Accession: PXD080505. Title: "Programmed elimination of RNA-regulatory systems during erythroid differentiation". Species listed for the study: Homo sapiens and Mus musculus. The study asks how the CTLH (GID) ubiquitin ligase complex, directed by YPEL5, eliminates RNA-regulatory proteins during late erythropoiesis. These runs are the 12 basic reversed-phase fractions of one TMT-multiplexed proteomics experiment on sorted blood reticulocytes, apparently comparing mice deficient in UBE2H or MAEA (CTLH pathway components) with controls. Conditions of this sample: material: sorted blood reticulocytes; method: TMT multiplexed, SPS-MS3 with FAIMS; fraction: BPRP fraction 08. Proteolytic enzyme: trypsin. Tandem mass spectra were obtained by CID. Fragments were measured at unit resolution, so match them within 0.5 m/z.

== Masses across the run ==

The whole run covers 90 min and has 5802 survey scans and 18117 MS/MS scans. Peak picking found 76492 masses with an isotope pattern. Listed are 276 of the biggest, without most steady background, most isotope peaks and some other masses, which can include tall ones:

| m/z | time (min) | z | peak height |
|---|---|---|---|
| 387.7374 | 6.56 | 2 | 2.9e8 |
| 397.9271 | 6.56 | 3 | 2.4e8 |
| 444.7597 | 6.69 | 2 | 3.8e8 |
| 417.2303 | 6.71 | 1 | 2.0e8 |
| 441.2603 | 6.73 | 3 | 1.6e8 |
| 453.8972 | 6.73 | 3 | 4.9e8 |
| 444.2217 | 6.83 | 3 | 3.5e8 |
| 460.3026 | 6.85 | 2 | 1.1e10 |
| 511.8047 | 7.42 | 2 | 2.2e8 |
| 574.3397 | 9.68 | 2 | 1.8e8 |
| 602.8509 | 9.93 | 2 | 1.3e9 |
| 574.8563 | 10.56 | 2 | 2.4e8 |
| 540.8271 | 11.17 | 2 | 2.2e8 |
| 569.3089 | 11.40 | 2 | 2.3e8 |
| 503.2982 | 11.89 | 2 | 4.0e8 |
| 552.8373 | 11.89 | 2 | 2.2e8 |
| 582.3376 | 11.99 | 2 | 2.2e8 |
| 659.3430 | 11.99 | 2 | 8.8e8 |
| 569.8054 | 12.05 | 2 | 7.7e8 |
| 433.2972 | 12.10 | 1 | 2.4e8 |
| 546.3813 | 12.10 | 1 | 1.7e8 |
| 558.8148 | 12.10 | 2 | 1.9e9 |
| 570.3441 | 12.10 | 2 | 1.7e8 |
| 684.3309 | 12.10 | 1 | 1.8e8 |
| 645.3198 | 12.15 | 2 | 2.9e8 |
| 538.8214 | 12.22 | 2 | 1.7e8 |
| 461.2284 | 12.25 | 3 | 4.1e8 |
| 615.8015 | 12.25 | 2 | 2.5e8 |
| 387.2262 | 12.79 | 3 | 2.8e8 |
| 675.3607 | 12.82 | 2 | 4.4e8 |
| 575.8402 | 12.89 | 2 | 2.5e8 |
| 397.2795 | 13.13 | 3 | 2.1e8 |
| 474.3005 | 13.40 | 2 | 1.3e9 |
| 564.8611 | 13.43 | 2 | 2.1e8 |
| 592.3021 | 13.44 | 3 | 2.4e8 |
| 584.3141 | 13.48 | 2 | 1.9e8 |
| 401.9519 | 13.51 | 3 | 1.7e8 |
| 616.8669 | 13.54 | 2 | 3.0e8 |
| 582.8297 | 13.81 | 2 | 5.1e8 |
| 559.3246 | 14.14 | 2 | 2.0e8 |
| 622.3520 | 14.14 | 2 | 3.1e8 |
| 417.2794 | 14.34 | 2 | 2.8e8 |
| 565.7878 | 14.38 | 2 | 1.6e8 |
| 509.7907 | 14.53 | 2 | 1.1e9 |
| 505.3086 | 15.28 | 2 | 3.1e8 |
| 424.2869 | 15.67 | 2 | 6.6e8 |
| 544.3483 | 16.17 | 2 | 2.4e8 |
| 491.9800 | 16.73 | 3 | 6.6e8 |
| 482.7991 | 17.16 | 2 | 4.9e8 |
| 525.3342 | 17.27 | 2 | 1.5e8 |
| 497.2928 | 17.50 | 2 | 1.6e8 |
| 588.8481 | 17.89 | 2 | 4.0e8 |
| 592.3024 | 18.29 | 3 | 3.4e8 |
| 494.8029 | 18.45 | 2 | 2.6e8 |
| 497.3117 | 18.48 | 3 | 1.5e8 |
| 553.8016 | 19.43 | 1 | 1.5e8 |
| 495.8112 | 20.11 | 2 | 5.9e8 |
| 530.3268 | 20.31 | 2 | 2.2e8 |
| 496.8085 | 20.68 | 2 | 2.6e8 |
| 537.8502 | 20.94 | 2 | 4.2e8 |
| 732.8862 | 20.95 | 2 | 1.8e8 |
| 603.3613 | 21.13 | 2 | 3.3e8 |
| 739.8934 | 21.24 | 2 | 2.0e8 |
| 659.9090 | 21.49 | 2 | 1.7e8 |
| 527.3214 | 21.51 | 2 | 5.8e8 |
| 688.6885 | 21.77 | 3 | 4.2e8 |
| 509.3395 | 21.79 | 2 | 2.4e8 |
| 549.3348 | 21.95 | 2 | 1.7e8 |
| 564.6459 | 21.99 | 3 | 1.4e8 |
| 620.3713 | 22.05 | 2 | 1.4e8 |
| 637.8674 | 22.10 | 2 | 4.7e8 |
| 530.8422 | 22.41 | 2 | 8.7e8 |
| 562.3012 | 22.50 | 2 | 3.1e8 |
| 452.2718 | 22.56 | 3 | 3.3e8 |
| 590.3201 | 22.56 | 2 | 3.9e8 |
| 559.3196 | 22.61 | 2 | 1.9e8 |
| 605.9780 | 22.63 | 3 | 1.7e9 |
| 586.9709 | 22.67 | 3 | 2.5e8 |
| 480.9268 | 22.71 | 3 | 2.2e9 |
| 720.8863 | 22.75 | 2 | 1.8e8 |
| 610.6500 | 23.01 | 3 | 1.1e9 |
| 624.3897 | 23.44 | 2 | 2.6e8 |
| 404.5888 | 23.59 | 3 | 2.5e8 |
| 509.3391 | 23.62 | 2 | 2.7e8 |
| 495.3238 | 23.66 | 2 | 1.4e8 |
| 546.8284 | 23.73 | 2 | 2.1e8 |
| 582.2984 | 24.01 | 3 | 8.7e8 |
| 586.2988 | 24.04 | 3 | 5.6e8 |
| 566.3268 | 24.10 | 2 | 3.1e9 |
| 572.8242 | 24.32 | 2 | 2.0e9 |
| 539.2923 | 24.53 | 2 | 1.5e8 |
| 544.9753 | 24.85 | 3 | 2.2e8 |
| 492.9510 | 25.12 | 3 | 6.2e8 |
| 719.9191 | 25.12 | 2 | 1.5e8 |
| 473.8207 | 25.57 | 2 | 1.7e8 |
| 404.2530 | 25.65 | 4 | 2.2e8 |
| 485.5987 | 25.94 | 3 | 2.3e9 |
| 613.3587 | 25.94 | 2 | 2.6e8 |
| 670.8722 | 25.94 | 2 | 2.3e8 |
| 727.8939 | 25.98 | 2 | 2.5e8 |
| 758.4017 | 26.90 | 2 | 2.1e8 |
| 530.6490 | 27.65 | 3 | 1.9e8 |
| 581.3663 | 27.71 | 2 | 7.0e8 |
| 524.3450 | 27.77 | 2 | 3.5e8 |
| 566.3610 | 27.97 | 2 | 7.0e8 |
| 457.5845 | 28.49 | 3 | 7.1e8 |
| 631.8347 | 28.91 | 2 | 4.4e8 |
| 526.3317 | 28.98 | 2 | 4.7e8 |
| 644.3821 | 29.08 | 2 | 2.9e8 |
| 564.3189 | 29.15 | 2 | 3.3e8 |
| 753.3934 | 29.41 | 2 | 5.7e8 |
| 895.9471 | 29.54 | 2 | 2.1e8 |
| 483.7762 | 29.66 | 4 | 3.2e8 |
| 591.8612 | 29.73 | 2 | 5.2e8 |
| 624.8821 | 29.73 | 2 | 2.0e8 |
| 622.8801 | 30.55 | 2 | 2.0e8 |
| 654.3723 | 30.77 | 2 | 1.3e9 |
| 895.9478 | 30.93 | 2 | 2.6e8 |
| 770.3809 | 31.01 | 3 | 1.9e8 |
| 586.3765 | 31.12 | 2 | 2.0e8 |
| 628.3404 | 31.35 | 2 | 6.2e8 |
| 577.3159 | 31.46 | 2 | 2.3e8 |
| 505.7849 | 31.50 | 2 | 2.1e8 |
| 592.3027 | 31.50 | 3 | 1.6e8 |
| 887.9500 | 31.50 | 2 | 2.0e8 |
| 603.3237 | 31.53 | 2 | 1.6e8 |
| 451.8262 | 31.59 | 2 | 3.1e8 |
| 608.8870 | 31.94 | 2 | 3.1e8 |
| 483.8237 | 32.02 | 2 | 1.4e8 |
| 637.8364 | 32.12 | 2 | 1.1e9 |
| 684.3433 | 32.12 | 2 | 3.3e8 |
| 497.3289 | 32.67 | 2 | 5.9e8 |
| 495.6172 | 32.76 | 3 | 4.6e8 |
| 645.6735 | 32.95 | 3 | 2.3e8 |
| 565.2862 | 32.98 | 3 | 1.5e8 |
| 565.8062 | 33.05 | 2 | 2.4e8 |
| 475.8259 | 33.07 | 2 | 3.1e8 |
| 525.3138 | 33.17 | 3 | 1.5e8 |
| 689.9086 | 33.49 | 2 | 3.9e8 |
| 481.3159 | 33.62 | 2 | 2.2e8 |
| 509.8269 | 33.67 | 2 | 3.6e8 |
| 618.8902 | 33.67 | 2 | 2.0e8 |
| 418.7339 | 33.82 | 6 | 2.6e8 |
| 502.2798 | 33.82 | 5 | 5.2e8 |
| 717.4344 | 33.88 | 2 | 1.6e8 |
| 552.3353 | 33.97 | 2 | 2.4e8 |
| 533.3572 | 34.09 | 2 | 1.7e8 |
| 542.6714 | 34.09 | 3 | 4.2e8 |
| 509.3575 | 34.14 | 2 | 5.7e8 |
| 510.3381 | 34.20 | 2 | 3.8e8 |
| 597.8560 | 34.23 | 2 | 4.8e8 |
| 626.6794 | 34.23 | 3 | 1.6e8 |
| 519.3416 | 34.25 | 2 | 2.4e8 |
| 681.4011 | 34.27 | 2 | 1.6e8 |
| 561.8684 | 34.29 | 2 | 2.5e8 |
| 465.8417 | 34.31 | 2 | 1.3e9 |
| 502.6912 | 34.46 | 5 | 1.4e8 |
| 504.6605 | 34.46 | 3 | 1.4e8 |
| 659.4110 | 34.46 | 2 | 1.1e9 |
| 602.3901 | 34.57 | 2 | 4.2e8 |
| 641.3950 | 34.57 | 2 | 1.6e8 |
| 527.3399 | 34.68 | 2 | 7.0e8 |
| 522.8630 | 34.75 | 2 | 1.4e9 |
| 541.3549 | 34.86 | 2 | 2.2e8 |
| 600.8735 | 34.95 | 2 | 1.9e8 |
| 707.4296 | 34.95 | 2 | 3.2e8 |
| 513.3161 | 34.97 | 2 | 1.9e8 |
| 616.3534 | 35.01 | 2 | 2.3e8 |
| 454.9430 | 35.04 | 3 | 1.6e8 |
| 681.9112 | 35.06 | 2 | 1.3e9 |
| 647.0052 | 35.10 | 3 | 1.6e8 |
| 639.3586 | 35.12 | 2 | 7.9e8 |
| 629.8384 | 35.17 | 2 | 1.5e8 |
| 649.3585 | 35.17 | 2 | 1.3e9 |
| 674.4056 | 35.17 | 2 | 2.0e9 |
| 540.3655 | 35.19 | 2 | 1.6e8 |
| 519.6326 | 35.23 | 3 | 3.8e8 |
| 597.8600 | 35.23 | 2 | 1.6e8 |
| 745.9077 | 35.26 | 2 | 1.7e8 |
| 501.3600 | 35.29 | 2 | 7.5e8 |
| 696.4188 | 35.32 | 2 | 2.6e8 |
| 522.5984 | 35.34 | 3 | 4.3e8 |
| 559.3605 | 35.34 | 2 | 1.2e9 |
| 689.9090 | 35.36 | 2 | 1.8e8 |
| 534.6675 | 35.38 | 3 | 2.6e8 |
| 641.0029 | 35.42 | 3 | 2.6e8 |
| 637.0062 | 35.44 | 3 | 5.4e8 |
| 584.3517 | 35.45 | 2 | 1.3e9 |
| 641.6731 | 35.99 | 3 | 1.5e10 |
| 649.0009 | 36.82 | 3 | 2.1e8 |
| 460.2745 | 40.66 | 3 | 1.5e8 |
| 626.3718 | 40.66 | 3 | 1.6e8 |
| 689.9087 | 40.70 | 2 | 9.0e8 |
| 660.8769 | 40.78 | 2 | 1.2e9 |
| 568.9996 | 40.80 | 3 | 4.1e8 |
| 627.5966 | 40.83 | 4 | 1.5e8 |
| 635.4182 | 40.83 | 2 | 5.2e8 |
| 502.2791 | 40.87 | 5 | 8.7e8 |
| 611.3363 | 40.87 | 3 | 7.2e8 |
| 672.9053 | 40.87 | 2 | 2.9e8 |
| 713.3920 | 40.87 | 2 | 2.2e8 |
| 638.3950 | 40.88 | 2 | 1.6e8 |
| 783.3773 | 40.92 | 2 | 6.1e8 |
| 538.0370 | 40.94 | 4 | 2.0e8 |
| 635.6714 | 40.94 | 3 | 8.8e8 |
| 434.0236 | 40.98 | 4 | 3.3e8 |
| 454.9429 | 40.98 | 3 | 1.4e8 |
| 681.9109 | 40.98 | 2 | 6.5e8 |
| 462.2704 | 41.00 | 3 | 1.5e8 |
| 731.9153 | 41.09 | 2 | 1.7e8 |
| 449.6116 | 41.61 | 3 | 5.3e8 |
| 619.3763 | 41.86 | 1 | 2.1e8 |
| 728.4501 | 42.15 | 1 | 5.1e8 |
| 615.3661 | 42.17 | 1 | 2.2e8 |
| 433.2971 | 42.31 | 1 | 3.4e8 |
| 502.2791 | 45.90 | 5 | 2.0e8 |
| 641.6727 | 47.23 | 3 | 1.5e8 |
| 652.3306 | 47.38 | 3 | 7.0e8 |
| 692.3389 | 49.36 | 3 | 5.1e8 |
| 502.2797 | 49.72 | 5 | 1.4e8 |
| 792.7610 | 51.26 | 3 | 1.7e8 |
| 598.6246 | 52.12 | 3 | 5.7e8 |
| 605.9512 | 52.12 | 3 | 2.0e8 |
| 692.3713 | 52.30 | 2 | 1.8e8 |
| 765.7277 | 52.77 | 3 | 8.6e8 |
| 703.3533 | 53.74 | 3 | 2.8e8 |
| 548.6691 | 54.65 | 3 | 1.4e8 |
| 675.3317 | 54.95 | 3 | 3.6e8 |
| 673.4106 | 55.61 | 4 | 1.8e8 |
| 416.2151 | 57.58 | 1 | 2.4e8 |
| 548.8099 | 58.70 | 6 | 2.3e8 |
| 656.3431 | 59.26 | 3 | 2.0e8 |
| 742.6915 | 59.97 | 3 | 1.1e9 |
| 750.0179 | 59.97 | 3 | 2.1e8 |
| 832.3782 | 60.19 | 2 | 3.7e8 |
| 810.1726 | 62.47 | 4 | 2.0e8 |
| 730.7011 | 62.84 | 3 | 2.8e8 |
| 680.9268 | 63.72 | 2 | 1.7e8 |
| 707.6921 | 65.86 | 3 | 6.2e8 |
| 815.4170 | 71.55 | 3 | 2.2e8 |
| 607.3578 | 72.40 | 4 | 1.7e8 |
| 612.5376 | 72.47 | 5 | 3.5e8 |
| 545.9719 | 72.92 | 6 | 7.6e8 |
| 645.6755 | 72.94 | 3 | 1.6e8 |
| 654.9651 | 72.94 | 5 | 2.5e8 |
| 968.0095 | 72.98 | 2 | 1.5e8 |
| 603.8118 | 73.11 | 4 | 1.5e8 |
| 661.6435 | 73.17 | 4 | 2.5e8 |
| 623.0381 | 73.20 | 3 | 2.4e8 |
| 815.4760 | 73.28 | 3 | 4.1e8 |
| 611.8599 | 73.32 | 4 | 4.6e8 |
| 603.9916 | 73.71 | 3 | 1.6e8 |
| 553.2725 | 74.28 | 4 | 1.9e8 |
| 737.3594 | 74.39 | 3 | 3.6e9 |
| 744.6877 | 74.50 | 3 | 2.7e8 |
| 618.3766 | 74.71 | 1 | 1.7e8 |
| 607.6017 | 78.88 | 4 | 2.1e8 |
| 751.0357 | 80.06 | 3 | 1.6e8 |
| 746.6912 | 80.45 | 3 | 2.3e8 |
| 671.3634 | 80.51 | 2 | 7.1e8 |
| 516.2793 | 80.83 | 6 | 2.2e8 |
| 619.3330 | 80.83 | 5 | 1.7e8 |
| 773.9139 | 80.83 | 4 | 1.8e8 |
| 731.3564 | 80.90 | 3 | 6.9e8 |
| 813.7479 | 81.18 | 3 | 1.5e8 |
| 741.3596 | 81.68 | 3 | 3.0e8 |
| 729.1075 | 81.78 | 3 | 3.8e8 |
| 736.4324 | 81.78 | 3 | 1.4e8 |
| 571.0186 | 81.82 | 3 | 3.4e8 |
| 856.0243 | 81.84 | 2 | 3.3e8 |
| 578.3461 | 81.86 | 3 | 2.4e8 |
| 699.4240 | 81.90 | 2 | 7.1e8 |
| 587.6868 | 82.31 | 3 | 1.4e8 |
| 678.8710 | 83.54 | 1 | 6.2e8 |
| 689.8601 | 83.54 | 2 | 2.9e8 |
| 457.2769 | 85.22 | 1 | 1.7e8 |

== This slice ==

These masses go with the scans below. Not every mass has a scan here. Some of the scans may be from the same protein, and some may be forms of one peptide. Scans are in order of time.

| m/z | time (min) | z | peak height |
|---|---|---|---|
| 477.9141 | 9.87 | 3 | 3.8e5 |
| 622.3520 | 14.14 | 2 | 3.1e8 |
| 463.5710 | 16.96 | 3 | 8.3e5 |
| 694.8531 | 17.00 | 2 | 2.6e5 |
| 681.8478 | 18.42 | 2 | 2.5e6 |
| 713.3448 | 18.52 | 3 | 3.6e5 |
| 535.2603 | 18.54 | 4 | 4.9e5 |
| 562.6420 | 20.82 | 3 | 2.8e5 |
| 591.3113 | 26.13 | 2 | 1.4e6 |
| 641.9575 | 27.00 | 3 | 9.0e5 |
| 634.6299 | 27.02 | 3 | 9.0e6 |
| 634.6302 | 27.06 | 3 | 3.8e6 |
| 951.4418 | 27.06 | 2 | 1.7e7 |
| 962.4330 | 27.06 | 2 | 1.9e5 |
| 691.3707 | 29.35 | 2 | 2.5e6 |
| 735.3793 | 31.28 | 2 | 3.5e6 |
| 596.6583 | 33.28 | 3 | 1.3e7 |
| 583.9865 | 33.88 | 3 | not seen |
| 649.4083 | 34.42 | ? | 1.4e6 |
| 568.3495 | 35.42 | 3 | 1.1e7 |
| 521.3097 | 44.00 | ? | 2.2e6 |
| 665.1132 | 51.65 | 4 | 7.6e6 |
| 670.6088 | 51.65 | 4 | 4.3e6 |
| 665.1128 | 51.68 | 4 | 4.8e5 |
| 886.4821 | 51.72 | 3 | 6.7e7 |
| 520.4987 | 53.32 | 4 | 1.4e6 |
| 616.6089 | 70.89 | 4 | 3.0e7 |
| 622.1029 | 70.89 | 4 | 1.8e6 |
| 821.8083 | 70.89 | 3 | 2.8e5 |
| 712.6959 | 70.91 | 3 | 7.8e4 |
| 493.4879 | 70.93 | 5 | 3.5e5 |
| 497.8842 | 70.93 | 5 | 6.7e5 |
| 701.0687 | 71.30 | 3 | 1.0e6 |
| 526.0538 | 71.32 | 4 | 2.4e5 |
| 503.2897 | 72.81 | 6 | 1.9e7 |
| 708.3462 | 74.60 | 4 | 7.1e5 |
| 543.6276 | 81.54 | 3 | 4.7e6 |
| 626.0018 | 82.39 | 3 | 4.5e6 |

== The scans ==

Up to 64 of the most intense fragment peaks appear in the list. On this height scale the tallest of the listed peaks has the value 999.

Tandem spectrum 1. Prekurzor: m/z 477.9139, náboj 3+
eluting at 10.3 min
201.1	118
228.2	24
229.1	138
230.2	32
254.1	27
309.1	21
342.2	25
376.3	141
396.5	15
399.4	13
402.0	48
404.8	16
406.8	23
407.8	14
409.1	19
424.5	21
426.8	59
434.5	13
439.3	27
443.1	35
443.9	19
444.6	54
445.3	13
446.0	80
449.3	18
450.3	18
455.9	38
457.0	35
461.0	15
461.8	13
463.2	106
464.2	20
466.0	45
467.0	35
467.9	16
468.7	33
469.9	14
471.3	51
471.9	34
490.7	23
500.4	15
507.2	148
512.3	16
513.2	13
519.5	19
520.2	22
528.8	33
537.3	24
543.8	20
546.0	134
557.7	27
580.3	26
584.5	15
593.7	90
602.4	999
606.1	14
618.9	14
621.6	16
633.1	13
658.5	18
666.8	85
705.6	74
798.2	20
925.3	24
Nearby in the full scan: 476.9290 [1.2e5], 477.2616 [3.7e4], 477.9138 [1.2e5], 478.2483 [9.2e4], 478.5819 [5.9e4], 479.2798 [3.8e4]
Peptide: VEITHC(+57.02)GQMK(+229.16) (secure, 99%)
Source protein: Protein argonaute-2 (Ago2, Q8CJG0)
What each peak is: 376.3 y1; 507.2 y2; 254.1 y2^2; 426.8 y5^2; 546.0 y7^2; 602.4 y8^2; 666.8 y9^2; 229.1 b2; 342.2 b3; 443.1 b4; 580.3 b5; 925.3 b8; 463.2 b8^2; 528.8 b9^2; 201.1 a2; 593.7 y8-18^2 or y8-17^2

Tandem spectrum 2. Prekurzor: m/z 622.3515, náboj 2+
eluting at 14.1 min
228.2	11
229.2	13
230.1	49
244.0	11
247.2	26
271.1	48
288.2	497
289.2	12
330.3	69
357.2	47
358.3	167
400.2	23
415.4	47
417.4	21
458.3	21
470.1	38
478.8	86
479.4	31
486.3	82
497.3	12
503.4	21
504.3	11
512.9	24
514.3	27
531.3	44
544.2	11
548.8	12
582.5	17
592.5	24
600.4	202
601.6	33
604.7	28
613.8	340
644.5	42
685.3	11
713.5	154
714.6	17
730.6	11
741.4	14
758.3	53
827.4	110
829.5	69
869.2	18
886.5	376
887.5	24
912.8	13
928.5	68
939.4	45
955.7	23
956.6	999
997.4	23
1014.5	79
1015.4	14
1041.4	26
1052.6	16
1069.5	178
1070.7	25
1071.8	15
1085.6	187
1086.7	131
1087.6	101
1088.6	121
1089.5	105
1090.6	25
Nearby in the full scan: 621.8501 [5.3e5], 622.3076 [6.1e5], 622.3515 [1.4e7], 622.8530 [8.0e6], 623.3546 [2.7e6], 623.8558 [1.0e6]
Peptide: (+229.16)-QGANINEIR (secure, 99%)
Source protein: Poly(rC)-binding protein 1 (Pcbp1, P60335)
What each peak is: 288.2 y2; 417.4 y3; 531.3 y4; 644.5 y5; 829.5 y7; 886.5 y8; 358.3 b1; 486.3 b3; 600.4 b4; 713.5 b5; 827.4 b6; 956.6 b7; 1069.5 b8; 271.1 y2-17; 400.2 y3-17; 514.3 y4-17; 939.4 b7-17; 330.3 a1; 458.3 a3; 928.5 a7; 613.8 precursor-18^2; 601.6 b4 13C; 714.6 b5 13C; 887.5 y8 13C; 1070.7 b8 13C

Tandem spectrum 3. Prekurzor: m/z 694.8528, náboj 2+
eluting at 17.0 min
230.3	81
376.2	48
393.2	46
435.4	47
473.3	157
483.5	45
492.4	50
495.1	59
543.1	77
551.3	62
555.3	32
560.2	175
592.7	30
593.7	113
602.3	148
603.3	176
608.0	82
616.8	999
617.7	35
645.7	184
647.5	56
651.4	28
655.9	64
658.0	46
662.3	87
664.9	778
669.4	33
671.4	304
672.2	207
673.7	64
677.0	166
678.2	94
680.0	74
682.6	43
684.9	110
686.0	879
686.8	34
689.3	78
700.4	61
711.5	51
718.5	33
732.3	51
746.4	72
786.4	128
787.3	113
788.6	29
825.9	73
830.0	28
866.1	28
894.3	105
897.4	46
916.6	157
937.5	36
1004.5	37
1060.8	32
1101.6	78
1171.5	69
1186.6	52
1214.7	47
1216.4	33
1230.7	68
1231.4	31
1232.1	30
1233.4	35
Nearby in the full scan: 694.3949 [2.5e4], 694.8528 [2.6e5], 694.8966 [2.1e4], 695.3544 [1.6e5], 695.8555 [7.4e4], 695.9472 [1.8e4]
Peptide: (+229.16)-YVGESEANIR with a sodium ion in place of a proton (+21.982 Da); the site is not settled (probable, 90%)
Source protein: Vesicle-fusing ATPase (Nsf, P46460)
What each peak is: 473.3 y4; 602.3 y5; 689.3 y6; 897.4 y8; 393.2 b1; 492.4 b2; 700.4 b4; 916.6 b6; 1101.6 b8; 1214.7 b9; 671.4 y6-18; 1186.6 a9; 686.0 precursor-18^2

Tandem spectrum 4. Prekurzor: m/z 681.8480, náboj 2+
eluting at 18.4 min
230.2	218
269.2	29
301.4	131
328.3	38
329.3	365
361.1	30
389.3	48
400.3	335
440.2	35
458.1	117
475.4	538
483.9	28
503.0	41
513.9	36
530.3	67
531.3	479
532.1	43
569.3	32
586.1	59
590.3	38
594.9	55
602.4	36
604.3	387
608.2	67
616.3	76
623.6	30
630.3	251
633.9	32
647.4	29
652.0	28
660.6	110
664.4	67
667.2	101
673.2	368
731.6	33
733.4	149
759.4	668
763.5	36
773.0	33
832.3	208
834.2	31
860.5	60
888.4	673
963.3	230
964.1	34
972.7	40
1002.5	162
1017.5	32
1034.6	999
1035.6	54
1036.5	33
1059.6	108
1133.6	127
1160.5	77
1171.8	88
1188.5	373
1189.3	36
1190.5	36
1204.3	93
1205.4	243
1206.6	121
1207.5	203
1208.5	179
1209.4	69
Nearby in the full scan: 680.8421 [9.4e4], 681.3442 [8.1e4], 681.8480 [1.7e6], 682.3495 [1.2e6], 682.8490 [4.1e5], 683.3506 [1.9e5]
Peptide: (+229.16)-VAMVEENGER (secure, 99%)
Source protein: NudC domain-containing protein 3 (Nudcd3, Q8R1N4)
What each peak is: 361.1 y3; 475.4 y4; 604.3 y5; 733.4 y6; 832.3 y7; 963.3 y8; 1034.6 y9; 329.3 b1; 400.3 b2; 531.3 b3; 630.3 b4; 759.4 b5; 888.4 b6; 1002.5 b7; 1059.6 b8; 1188.5 b9; 458.1 y4-17; 586.1 y5-18; 1017.5 y9-17; 301.4 a1; 602.4 a4; 860.5 a6; 673.2 precursor-18^2; 532.1 b3 13C; 1035.6 y9 13C

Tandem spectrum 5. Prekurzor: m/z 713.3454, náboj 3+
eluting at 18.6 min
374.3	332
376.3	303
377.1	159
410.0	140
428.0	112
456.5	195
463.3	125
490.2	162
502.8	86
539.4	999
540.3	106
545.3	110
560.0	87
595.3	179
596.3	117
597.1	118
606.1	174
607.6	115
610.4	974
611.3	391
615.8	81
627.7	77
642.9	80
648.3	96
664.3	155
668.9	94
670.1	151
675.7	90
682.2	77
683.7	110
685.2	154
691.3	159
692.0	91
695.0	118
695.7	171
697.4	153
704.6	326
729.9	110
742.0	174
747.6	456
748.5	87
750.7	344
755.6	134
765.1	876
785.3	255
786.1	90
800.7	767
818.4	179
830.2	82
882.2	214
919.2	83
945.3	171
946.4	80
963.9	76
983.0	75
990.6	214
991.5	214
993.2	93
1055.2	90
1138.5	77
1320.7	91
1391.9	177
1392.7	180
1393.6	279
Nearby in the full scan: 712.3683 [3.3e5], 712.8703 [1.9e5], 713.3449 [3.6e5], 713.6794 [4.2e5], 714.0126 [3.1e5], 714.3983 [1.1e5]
Peptide: (+229.16)-AGYTYC(+57.02)GSC(+57.02)AAHAYK(+229.16) (secure, 99%)
Source protein: Protein MEMO1 (Memo1, Q91VH6)
What each peak is: 376.3 y1; 539.4 y2; 610.4 y3; 747.6 y4; 374.3 y4^2; 818.4 y5; 410.0 y5^2; 785.3 b5; 945.3 b6; 545.3 b8^2; 1320.7 b10; 765.1 b12^2; 800.7 b13^2; 540.3 y2 13C; 611.3 y3 13C; 748.5 y4 13C; 786.1 b5 13C; 946.4 b6 13C

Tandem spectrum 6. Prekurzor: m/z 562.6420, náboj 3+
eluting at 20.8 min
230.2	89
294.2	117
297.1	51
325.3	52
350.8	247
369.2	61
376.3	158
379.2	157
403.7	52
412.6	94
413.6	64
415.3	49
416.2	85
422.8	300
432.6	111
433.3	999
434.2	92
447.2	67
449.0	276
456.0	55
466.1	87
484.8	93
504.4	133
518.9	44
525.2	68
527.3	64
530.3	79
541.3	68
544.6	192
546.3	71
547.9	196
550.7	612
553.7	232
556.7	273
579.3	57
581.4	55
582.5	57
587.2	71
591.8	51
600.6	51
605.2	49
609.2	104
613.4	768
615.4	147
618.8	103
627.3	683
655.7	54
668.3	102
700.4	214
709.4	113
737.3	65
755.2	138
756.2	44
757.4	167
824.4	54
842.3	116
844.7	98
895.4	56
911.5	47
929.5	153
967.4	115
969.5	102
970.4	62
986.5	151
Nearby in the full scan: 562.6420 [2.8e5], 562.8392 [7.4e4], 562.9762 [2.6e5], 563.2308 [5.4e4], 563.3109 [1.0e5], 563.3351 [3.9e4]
Peptide: (+229.16)-YSTSSSSGLT(-18.01)AGK(+229.16) (probable, 85%); other (outside chance, 15%)
Source protein: MICOS complex subunit Mic60 (Immt, Q8CAQ8)
What each peak is: 376.3 y1; 433.3 y2; 504.4 y3; 700.4 y5; 350.8 y5^2; 757.4 y6; 379.2 y6^2; 844.7 y7; 422.8 y7^2; 553.7 y10^2; 581.4 b3; 668.3 b4; 755.2 b5; 842.3 b6; 929.5 b7; 986.5 b8; 550.7 b9^2; 591.8 b10^2; 627.3 b11^2; 415.3 y2-18; 544.6 y10-18^2; 737.3 b5-18; 824.4 b6-18; 911.5 b7-18; 484.8 b8-18^2; 541.3 b9-18^2; 556.7 precursor-18^3; 434.2 y2 13C; 756.2 b5 13C

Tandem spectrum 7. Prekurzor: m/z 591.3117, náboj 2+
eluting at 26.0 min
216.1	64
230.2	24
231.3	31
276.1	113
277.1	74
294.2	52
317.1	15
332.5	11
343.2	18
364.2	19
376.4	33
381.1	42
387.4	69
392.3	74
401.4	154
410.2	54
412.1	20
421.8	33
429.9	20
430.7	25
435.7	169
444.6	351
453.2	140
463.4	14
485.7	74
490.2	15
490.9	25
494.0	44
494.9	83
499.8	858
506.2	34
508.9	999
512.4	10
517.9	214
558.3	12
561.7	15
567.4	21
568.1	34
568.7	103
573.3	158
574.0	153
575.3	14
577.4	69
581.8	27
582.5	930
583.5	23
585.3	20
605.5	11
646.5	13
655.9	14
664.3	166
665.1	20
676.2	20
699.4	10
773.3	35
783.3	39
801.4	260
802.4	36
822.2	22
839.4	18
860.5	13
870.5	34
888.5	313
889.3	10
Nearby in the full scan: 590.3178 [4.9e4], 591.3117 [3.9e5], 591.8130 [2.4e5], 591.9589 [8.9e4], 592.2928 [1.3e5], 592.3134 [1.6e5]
Peptide: (+229.16)-LYASHSQF (secure, 99%)
Source protein: ADP-ribose pyrophosphatase, mitochondrial (Nudt9, Q8BVU5)
What each peak is: 294.2 y2; 381.1 y3; 506.2 b2; 577.4 b3; 664.3 b4; 801.4 b5; 401.4 b5^2; 888.5 b6; 508.9 b7^2; 276.1 y2-18; 870.5 b6-18; 582.5 precursor-18^2; 665.1 b4 13C; 802.4 b5 13C; 889.3 b6 13C

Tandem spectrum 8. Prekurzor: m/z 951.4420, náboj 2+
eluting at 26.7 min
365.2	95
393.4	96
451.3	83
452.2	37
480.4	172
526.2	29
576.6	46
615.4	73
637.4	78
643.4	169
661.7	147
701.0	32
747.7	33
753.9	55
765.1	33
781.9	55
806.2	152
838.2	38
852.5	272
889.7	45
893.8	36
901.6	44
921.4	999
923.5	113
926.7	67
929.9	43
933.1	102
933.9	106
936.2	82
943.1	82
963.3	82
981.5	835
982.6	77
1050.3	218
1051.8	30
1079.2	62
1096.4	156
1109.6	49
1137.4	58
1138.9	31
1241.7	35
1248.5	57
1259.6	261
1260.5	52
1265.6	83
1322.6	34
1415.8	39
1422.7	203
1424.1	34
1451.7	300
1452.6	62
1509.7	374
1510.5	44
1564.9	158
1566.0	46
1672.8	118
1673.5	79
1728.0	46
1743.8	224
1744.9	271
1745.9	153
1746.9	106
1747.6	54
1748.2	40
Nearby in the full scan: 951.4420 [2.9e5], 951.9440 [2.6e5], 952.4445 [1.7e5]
Peptide: (+229.16)-YSYYDESQGEIYR (secure, 99%)
Source protein: Protein MEMO1 (Memo1, Q91VH6)
What each peak is: 451.3 y3; 637.4 y5; 852.5 y7; 981.5 y8; 1096.4 y9; 1259.6 y10; 1422.7 y11; 1509.7 y12; 393.4 b1; 480.4 b2; 643.4 b3; 806.2 b4; 921.4 b5; 1050.3 b6; 1137.4 b7; 1265.6 b8; 1322.6 b9; 1451.7 b10; 1564.9 b11; 1728.0 b12; 1241.7 y10-18; 1248.5 b8-17; 365.2 a1; 615.4 a3; 1109.6 a7; 982.6 y8 13C; 1260.5 y10 13C; 1452.6 b10 13C; 1566.0 b11 13C

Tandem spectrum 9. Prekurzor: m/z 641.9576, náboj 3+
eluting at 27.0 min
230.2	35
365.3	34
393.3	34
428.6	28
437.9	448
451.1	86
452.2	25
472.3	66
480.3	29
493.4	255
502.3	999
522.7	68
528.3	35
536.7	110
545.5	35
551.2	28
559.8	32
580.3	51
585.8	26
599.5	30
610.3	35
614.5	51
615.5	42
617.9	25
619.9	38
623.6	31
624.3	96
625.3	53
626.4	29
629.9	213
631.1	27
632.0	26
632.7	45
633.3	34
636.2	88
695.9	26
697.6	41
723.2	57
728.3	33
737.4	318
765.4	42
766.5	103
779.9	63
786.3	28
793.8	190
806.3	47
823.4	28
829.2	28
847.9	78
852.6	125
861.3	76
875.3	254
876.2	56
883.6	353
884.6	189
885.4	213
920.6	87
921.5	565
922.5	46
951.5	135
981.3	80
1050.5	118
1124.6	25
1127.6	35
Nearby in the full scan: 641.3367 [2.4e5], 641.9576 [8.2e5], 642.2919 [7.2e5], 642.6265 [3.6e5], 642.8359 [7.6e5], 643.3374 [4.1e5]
Compared with scan 8, this peptide measures about 21.98 Da heavier. Recurring here: that scan's b1, b2, b4, b5, y3 and y7.
Peptide: (+229.16)-YSYYDESQGEIYR, carrying a sodium ion in place of a proton (+21.982 Da) at an undetermined site (probable, 90%)
Source protein: Protein MEMO1 (Memo1, Q91VH6)
What each peak is: 451.1 y3; 765.4 y6; 852.6 y7; 502.3 y8^2; 559.8 y9^2; 766.5 y12^2; 393.3 b1; 480.3 b2; 806.3 b4; 921.5 b5; 536.7 b6^2; 737.4 b10^2; 793.8 b11^2; 875.3 b12^2; 493.4 y8-18^2; 365.3 a1; 636.2 precursor-18^3; 922.5 b5 13C

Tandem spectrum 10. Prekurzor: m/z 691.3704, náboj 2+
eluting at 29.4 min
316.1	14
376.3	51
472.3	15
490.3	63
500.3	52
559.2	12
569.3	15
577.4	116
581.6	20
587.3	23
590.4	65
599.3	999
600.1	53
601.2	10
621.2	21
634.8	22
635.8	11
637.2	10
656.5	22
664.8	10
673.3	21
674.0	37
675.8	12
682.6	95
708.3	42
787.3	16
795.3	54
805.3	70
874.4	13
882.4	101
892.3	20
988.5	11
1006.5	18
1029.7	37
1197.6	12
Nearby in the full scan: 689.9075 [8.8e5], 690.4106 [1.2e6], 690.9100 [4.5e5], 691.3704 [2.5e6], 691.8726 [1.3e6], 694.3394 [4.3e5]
Peptide: IAPAFSSMSNK(+229.16) (secure, 99%)
Source protein: Thioredoxin-like protein 1 (Txnl1, Q8CDN6)
What each peak is: 376.3 y1; 490.3 y2; 577.4 y3; 708.3 y4; 795.3 y5; 882.4 y6; 1029.7 y7; 599.3 y9^2; 634.8 y10^2; 500.3 b5; 587.3 b6; 805.3 b8; 892.3 b9; 1006.5 b10; 590.4 y9-18^2; 569.3 b6-18; 656.5 b7-18; 874.4 b9-18; 682.6 precursor-18^2

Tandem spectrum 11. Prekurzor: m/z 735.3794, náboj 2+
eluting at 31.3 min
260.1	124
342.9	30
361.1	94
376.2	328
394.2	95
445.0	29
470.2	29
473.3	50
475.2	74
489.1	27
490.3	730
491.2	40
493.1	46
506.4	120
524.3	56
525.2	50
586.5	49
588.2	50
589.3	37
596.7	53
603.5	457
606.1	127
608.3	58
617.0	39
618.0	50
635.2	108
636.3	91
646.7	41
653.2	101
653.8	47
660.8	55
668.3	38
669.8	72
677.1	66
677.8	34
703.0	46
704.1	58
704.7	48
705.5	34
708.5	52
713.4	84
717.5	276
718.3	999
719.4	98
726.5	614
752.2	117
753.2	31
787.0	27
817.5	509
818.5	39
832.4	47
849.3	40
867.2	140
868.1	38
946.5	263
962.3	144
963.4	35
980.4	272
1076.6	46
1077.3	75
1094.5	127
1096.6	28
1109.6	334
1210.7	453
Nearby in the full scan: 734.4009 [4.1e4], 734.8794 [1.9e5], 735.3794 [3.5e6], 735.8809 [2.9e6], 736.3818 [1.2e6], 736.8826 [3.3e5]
Peptide: MQTYEVDLNK(+229.16) (secure, 99%)
Source protein: Succinate dehydrogenase [ubiquinone] iron-sulfur subunit, mitochondrial (Sdhb, Q9CQA3)
What each peak is: 376.2 y1; 490.3 y2; 603.5 y3; 718.3 y4; 817.5 y5; 946.5 y6; 1109.6 y7; 1210.7 y8; 606.1 y8^2; 669.8 y9^2; 260.1 b2; 361.1 b3; 524.3 b4; 653.2 b5; 752.2 b6; 867.2 b7; 980.4 b8; 1094.5 b9; 473.3 y2-17; 635.2 b5-18; 849.3 b7-18; 962.3 b8-18; 726.5 precursor-18^2; 491.2 y2 13C; 719.4 y4 13C; 753.2 b6 13C; 818.5 y5 13C; 868.1 b7 13C

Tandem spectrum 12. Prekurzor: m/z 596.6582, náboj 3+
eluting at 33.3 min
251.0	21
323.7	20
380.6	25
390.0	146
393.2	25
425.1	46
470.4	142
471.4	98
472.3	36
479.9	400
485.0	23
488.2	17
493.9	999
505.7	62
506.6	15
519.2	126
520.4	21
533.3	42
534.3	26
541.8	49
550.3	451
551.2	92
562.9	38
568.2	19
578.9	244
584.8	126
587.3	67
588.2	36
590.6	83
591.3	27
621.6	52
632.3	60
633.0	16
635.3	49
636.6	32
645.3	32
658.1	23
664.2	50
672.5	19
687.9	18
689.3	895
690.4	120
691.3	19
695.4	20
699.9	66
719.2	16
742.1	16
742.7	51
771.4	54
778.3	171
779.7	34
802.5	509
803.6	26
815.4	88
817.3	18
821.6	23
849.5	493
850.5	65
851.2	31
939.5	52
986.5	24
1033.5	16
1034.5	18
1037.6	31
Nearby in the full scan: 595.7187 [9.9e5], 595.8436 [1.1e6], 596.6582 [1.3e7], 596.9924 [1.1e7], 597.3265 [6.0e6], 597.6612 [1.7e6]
Peptide: (+229.16)-YASINAHLGIEQSR (secure, 99%)
Source protein: Casein kinase I isoform alpha (Csnk1a1, Q8BK63) (or a close relative)
What each peak is: 519.2 y4; 632.3 y5; 689.3 y6; 802.5 y7; 939.5 y8; 470.4 y8^2; 505.7 y9^2; 562.9 y10^2; 393.2 b1; 778.3 b5; 849.5 b6; 986.5 b7; 493.9 b7^2; 550.3 b8^2; 578.9 b9^2; 635.3 b10^2; 699.9 b11^2; 533.3 b3-18; 390.0 y3 or b5^2; 590.6 precursor-18^3; 520.4 y4 13C; 690.4 y6 13C; 803.6 y7 13C; 850.5 b6 13C

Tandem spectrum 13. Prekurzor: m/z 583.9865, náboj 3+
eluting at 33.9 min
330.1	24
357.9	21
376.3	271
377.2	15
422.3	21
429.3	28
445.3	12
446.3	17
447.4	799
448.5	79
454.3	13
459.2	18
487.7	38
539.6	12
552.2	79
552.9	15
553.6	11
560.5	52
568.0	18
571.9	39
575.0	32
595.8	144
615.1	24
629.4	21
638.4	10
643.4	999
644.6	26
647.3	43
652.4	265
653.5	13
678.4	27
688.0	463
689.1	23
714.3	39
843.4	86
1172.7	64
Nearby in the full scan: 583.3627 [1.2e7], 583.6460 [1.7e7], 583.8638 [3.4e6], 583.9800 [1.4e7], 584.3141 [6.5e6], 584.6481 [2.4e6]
Peptide: (+229.16)-QEQVEMESLAK(+229.16) (secure, 99%)
Source protein: MICOS complex subunit Mic60 (Immt, Q8CAQ8)
What each peak is: 376.3 y1; 447.4 y2; 560.5 y3; 647.3 y4; 714.3 b4; 843.4 b5; 422.3 b5^2; 487.7 b6^2; 552.2 b7^2; 595.8 b8^2; 652.4 b9^2; 688.0 b10^2; 429.3 y2-18; 629.4 y4-18; 643.4 b9-18^2; 377.2 y1 13C; 448.5 y2 13C

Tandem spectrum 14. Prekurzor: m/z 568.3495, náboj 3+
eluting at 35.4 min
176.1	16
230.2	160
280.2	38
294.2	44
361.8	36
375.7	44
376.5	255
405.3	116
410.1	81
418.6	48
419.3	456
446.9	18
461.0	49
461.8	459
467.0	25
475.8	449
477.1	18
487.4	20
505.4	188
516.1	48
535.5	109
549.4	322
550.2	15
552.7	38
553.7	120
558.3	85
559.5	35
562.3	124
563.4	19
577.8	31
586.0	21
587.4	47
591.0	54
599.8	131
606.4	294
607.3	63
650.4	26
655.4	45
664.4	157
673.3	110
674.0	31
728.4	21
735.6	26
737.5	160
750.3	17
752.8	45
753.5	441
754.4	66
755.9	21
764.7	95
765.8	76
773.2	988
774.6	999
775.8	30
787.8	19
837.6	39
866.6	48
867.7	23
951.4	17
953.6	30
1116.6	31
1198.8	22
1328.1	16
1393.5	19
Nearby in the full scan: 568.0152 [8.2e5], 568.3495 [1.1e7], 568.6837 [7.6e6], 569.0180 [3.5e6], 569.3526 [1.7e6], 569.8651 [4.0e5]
Peptide: (+229.16)-K(+229.16)YSIFTEK(+229.16) (secure, 99%)
Source protein: Cysteine protease ATG4B (Atg4b, Q8BGE6)
What each peak is: 376.5 y1; 505.4 y2; 606.4 y3; 753.5 y4; 866.6 y5; 953.6 y6; 1116.6 y7; 587.4 b1; 294.2 b1^2; 837.6 b3; 419.3 b3^2; 475.8 b4^2; 549.4 b5^2; 1198.8 b6; 599.8 b6^2; 664.4 b7^2; 487.4 y2-18; 735.6 y4-18; 467.0 b4-18^2; 591.0 b6-18^2; 655.4 b7-18^2; 607.3 y3 13C; 754.4 y4 13C; 867.7 y5 13C

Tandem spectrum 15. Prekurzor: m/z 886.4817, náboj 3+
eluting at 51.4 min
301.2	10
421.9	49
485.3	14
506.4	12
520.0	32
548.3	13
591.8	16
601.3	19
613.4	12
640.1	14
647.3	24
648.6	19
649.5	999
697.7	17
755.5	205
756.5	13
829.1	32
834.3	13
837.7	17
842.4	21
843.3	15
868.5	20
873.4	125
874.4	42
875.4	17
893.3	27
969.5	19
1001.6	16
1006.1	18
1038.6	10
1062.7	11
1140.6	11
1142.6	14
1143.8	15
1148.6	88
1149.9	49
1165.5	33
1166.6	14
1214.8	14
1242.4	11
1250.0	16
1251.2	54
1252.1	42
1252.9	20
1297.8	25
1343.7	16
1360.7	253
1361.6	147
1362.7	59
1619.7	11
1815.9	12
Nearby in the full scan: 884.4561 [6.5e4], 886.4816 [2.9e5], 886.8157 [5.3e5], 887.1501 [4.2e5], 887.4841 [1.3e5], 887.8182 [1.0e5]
Peptide: (+229.16)-VGVK(+229.16)PVGSDPDFQPELSGAGSR (secure, 99%)
Source protein: Thioredoxin-like protein 1 (Txnl1, Q8CDN6)
What each peak is: 647.3 y7; 873.4 y9; 1148.6 y11; 1360.7 y13; 1619.7 y16; 1815.9 y18; 1165.5 y21^2; 485.3 b3; 421.9 b4^2; 520.0 b6^2; 1297.8 b9; 649.5 b9^2; 755.5 b11^2; 829.1 b12^2; 893.3 b13^2; 874.4 y9 13C; 1361.6 y13 13C

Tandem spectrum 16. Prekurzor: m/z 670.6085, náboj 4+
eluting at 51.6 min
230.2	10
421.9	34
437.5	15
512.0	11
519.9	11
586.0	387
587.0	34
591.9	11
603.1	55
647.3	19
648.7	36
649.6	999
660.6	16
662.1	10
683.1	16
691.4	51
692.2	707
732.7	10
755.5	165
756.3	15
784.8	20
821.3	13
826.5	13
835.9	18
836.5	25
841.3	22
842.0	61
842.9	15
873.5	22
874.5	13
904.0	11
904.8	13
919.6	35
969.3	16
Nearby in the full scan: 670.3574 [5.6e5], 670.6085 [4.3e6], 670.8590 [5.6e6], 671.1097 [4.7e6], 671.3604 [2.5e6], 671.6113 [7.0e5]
Peptide: unassigned

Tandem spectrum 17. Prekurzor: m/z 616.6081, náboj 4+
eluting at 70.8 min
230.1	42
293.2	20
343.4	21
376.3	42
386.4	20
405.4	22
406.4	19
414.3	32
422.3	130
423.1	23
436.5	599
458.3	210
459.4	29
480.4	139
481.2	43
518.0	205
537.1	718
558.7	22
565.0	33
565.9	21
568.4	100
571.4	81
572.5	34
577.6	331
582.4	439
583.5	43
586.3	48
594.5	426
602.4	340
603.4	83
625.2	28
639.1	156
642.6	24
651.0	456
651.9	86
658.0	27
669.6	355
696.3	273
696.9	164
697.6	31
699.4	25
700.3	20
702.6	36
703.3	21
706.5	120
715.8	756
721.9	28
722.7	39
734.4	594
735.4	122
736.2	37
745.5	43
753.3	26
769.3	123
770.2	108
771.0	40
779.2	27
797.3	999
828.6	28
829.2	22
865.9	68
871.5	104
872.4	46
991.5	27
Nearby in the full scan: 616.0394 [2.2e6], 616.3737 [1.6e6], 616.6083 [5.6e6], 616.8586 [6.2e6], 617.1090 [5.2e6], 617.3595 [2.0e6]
Peptide: (+229.16)-IDIYHYELDIK(+229.16)PEK(+229.16) (secure, 99%)
Source protein: Protein argonaute-2 (Ago2, Q8CJG0)
What each peak is: 376.3 y1; 602.4 y3; 480.4 y4^2; 537.1 y5^2; 594.5 y6^2; 651.0 y7^2; 715.8 y8^2; 797.3 y9^2; 577.6 y10^3; 669.6 y12^3; 343.4 b1; 458.3 b2; 571.4 b3; 734.4 b4; 871.5 b5; 436.5 b5^2; 518.0 b6^2; 582.4 b7^2; 639.1 b8^2; 696.3 b9^2; 706.5 a4 or y8-18^2; 459.4 b2 13C; 572.5 b3 13C; 603.4 y3 13C; 735.4 b4 13C; 872.4 b5 13C

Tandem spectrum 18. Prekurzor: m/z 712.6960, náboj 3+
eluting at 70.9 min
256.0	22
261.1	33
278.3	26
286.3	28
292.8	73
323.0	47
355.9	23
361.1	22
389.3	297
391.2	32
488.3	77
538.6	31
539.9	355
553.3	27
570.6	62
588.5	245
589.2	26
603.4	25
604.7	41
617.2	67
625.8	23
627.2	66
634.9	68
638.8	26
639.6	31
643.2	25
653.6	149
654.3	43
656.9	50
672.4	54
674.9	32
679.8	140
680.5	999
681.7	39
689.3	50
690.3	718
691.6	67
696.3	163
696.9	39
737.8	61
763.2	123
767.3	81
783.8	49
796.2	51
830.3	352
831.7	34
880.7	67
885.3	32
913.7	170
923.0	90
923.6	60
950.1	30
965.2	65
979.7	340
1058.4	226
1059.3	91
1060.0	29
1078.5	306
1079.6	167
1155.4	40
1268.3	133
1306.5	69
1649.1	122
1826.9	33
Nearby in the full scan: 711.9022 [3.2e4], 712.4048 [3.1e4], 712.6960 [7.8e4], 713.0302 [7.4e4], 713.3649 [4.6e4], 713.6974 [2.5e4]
Peptide: (+229.16)-VM(+15.99)TIPYQPMPASSPVIC(+57.02) (probable, 90%)
Source protein: Poly(rC)-binding protein 1 (Pcbp1, P60335)
What each peak is: 391.2 y3; 488.3 y4; 830.3 y8; 1058.4 y10; 690.3 b4; 1078.5 b7; 539.9 b7^2; 588.5 b8^2; 1306.5 b9; 653.6 b9^2; 737.8 b11^2; 923.0 b15^2; 979.7 b16^2; 672.4 b4-18; 1826.9 b15-18; 913.7 b15-18^2; 1059.3 y10 13C; 1079.6 b7 13C

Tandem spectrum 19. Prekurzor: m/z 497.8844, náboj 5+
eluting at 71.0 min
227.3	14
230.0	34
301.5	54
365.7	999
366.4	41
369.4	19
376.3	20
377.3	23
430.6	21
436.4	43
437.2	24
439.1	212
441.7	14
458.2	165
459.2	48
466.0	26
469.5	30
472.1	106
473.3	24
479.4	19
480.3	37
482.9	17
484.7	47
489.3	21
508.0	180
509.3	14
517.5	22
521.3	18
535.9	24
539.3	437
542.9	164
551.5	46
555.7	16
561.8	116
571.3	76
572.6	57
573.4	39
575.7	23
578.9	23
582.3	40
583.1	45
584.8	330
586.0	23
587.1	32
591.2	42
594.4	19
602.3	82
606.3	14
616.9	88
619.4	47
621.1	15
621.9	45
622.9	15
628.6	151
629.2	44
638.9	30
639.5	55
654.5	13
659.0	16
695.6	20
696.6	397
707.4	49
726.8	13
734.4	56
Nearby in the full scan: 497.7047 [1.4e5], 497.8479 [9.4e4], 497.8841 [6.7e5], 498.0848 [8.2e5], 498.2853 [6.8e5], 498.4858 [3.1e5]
Compared with scan 17, the neutral mass is about 21.98 Da heavier. Shared peaks include that scan's b2, b3, b4 and y3. Moved by the same mass, divided by the ion's charge: scan 17's y10^3 to 584.8.
Peptide: (+229.16)-IDIYHYELDIK(+229.16)PEK(+229.16) + a sodium ion in place of a proton (+21.982 Da) (site open) (probable, 90%)
Source protein: Protein argonaute-2 (Ago2, Q8CJG0)
What each peak is: 602.3 y3; 539.3 y9^3; 584.8 y10^3; 458.2 b2; 571.3 b3; 734.4 b4; 628.6 b11^3; 459.2 b2 13C

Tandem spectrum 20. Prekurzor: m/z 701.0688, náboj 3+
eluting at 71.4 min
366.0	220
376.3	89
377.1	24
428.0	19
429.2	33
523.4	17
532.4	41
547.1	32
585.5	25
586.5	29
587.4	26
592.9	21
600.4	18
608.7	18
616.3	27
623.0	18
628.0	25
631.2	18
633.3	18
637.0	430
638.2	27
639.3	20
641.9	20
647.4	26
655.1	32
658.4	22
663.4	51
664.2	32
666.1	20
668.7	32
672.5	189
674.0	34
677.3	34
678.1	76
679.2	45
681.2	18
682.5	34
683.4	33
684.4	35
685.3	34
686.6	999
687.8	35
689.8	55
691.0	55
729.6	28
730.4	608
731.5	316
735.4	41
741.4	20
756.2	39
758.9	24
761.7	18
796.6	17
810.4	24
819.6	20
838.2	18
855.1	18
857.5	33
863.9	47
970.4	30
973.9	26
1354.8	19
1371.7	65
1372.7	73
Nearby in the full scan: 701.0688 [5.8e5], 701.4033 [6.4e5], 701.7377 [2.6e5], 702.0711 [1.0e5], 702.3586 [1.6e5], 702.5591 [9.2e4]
Peptide: (+229.16)-GSLVSALEDNGVPTGVK(+229.16) (probable, 90%)
Source protein: Pleckstrin-2 (Plek2, Q9WV52)
What each peak is: 376.3 y1; 532.4 y3; 730.4 y5; 366.0 y5^2; 586.5 b4; 857.5 b7; 637.0 b11^2; 1371.7 b12; 686.6 b12^2; 677.3 b12-18^2; 377.1 y1 13C; 731.5 y5 13C

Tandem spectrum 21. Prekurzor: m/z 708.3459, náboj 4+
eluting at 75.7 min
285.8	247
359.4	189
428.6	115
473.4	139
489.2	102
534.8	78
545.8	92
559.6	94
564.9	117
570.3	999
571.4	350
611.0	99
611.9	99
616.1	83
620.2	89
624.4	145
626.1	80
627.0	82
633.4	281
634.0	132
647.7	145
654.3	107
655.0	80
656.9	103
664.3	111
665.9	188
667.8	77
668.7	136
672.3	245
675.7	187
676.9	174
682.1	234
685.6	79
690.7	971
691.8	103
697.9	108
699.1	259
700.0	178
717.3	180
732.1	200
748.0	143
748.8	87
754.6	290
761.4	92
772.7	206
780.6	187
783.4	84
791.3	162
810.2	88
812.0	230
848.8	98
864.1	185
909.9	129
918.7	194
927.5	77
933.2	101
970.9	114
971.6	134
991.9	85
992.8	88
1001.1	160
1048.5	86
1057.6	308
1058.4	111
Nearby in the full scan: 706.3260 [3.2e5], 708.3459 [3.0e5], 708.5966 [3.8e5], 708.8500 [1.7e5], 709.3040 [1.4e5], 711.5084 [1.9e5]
Peptide: (+229.16)-EC(+57.02)NPC(+57.02)GC(+57.02)TGSEVSSVFIFPPK(+229.16) (secure, 99%)
What each peak is: 473.4 y2; 570.3 y3; 717.3 y4; 626.1 y9^2; 675.7 y10^2; 783.4 y12^2; 812.0 y13^2; 970.9 y16^2; 633.4 b3; 927.5 b15^2; 1001.1 b16^2; 1057.6 b17^2; 667.8 b10-18^2; 571.4 y3 13C

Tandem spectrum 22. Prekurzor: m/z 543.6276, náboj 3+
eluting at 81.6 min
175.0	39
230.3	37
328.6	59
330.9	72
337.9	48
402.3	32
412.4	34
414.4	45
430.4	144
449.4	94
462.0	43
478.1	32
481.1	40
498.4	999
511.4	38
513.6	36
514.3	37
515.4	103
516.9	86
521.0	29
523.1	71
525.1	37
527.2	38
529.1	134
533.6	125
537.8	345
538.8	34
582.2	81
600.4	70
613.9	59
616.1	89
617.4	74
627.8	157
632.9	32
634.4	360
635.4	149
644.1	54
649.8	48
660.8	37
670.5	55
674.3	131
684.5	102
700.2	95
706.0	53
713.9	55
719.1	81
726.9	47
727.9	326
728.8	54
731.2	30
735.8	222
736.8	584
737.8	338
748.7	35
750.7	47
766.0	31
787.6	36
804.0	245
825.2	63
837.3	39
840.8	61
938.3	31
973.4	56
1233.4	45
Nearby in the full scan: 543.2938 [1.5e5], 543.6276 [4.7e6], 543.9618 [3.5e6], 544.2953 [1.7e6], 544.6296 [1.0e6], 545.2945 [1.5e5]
Peptide: (+229.16)-TVLMLADQMISR + a sodium ion in place of a proton (+21.982 Da) (site open) (probable, 90%)
Source protein: Casein kinase I isoform alpha (Csnk1a1, Q8BK63) (or a close relative)
What each peak is: 175.0 y1; 634.4 y5; 600.4 y10^2; 649.8 y11^2; 430.4 b2; 674.3 b4; 787.6 b5; 498.4 b7^2; 627.8 b9^2; 684.5 b10^2; 727.9 b11^2; 617.4 y5-17; 719.1 b11-18^2; 402.3 a2; 515.4 a3; 537.8 precursor-18^3; 635.4 y5 13C

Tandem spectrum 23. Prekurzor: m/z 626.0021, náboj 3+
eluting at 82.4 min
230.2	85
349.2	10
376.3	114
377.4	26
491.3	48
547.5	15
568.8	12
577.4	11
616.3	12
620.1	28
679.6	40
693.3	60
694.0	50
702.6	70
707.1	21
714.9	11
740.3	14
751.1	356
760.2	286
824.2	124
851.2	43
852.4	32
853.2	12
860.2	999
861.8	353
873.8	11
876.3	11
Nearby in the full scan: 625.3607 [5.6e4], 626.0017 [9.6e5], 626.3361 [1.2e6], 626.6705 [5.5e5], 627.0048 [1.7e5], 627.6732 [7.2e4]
Peptide: (+229.16)-FSLYFLAYEDK(+229.16) with a sodium ion in place of a proton (+21.982 Da); the site is not settled (uncertain, 40%); other (uncertain, 60%)
Source protein: Lactoylglutathione lyase (Glo1, Q9CPU0), if the peptide is right
What each peak is: 376.3 y1; 491.3 y2; 707.1 y9^2; 577.4 b3; 693.3 b9^2; 751.1 b10^2; 620.1 precursor-18^3; 377.4 y1 13C

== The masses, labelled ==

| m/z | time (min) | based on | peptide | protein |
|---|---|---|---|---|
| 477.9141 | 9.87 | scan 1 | VEITHC(+57.02)GQMK(+229.16) | Ago2 |
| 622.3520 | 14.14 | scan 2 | (+229.16)-QGANINEIR | Pcbp1 |
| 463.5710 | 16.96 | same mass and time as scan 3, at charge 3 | (+229.16)-YVGESEANIR with a sodium ion in place of a proton (+21.982 Da) (unlocalised) | Nsf |
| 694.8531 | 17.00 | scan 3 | (+229.16)-YVGESEANIR with a sodium ion in place of a proton (+21.982 Da) (unlocalised) | Nsf |
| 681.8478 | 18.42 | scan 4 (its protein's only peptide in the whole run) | (+229.16)-VAMVEENGER | Nudcd3 (rests on one peptide) |
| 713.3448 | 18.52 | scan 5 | (+229.16)-AGYTYC(+57.02)GSC(+57.02)AAHAYK(+229.16) | Memo1 |
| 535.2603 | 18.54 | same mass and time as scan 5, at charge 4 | (+229.16)-AGYTYC(+57.02)GSC(+57.02)AAHAYK(+229.16) | Memo1 |
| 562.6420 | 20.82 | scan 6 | (+229.16)-YSTSSSSGLT(-18.01)AGK(+229.16) | Immt |
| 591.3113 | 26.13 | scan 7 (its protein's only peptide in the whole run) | (+229.16)-LYASHSQF | Nudt9 (rests on one peptide) |
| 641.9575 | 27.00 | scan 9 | (+229.16)-YSYYDESQGEIYR, carrying a sodium ion in place of a proton (+21.982 Da) at an undetermined site | Memo1 |
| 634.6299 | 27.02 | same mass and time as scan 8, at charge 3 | (+229.16)-YSYYDESQGEIYR | Memo1 |
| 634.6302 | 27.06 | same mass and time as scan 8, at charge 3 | (+229.16)-YSYYDESQGEIYR | Memo1 |
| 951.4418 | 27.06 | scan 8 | (+229.16)-YSYYDESQGEIYR | Memo1 |
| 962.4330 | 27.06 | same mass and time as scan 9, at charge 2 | (+229.16)-YSYYDESQGEIYR and a sodium ion in place of a proton (+21.982 Da), position not fixed by the fragments | Memo1 |
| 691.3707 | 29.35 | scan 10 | IAPAFSSMSNK(+229.16) | Txnl1 |
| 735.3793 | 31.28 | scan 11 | MQTYEVDLNK(+229.16) | Sdhb |
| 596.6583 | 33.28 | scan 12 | (+229.16)-YASINAHLGIEQSR | Csnk1a1 (or a close relative) |
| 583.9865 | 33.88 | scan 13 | (+229.16)-QEQVEMESLAK(+229.16) | Immt |
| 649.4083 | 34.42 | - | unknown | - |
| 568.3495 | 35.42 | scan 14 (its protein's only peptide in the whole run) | (+229.16)-K(+229.16)YSIFTEK(+229.16) | Atg4b (rests on one peptide) |
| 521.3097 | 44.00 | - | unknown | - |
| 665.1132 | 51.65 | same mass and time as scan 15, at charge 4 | (+229.16)-VGVK(+229.16)PVGSDPDFQPELSGAGSR | Txnl1 |
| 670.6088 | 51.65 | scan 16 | unknown | - |
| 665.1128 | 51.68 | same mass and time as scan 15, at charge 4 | (+229.16)-VGVK(+229.16)PVGSDPDFQPELSGAGSR | Txnl1 |
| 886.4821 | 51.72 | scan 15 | (+229.16)-VGVK(+229.16)PVGSDPDFQPELSGAGSR | Txnl1 |
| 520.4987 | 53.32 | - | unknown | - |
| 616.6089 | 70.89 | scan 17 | (+229.16)-IDIYHYELDIK(+229.16)PEK(+229.16) | Ago2 |
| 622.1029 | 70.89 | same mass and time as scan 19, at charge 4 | (+229.16)-IDIYHYELDIK(+229.16)PEK(+229.16) with a sodium ion in place of a proton (+21.982 Da); the site is not settled | Ago2 |
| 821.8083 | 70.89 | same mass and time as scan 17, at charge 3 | (+229.16)-IDIYHYELDIK(+229.16)PEK(+229.16) | Ago2 |
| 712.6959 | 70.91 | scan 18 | (+229.16)-VM(+15.99)TIPYQPMPASSPVIC(+57.02) | Pcbp1 |
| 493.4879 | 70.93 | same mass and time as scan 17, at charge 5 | (+229.16)-IDIYHYELDIK(+229.16)PEK(+229.16) | Ago2 |
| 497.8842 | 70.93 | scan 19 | (+229.16)-IDIYHYELDIK(+229.16)PEK(+229.16) with a sodium ion in place of a proton (+21.982 Da); the site is not settled | Ago2 |
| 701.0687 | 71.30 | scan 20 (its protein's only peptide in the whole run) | (+229.16)-GSLVSALEDNGVPTGVK(+229.16) | Plek2 (rests on one peptide) |
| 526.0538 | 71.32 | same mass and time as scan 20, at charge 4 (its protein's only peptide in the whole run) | (+229.16)-GSLVSALEDNGVPTGVK(+229.16) | Plek2 (rests on one peptide) |
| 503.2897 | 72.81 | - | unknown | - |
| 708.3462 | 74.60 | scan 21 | (+229.16)-EC(+57.02)NPC(+57.02)GC(+57.02)TGSEVSSVFIFPPK(+229.16) | - |
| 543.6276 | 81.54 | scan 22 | (+229.16)-TVLMLADQMISR, carrying a sodium ion in place of a proton (+21.982 Da) at an undetermined site | Csnk1a1 (or a close relative) |
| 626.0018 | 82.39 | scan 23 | (+229.16)-FSLYFLAYEDK(+229.16) plus a sodium ion in place of a proton (+21.982 Da), site not determined (only a guess) | Glo1, if the peptide is right |

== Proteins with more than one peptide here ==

- Scans 1, 17 and 19: 2 peptides of Protein argonaute-2 (Ago2, Q8CJG0). These scans cover residues 53-66 and 268-277 of its 860 residues.
- Scans 2 and 18: 2 peptides of Poly(rC)-binding protein 1 (Pcbp1, P60335). These scans cover residues 178-194 and 298-306 of its 356 residues.
- Scans 5, 8 and 9: 2 peptides of Protein MEMO1 (Memo1, Q91VH6). These scans cover residues 50-64 and 199-211 of its 297 residues.
- Scans 6 and 13: 2 peptides of MICOS complex subunit Mic60 (Immt, Q8CAQ8). These scans cover residues 33-45 and 211-221 of its 757 residues.
- Scans 10 and 15: 2 peptides of Thioredoxin-like protein 1 (Txnl1, Q8CDN6). These scans cover residues 2-23 and 40-50 of its 289 residues.
- Scans 12 and 22: 2 peptides of Casein kinase I isoform alpha (Csnk1a1, Q8BK63). These scans cover residues 112-123 and 187-200 of its 337 residues. Each could also come from a close relative.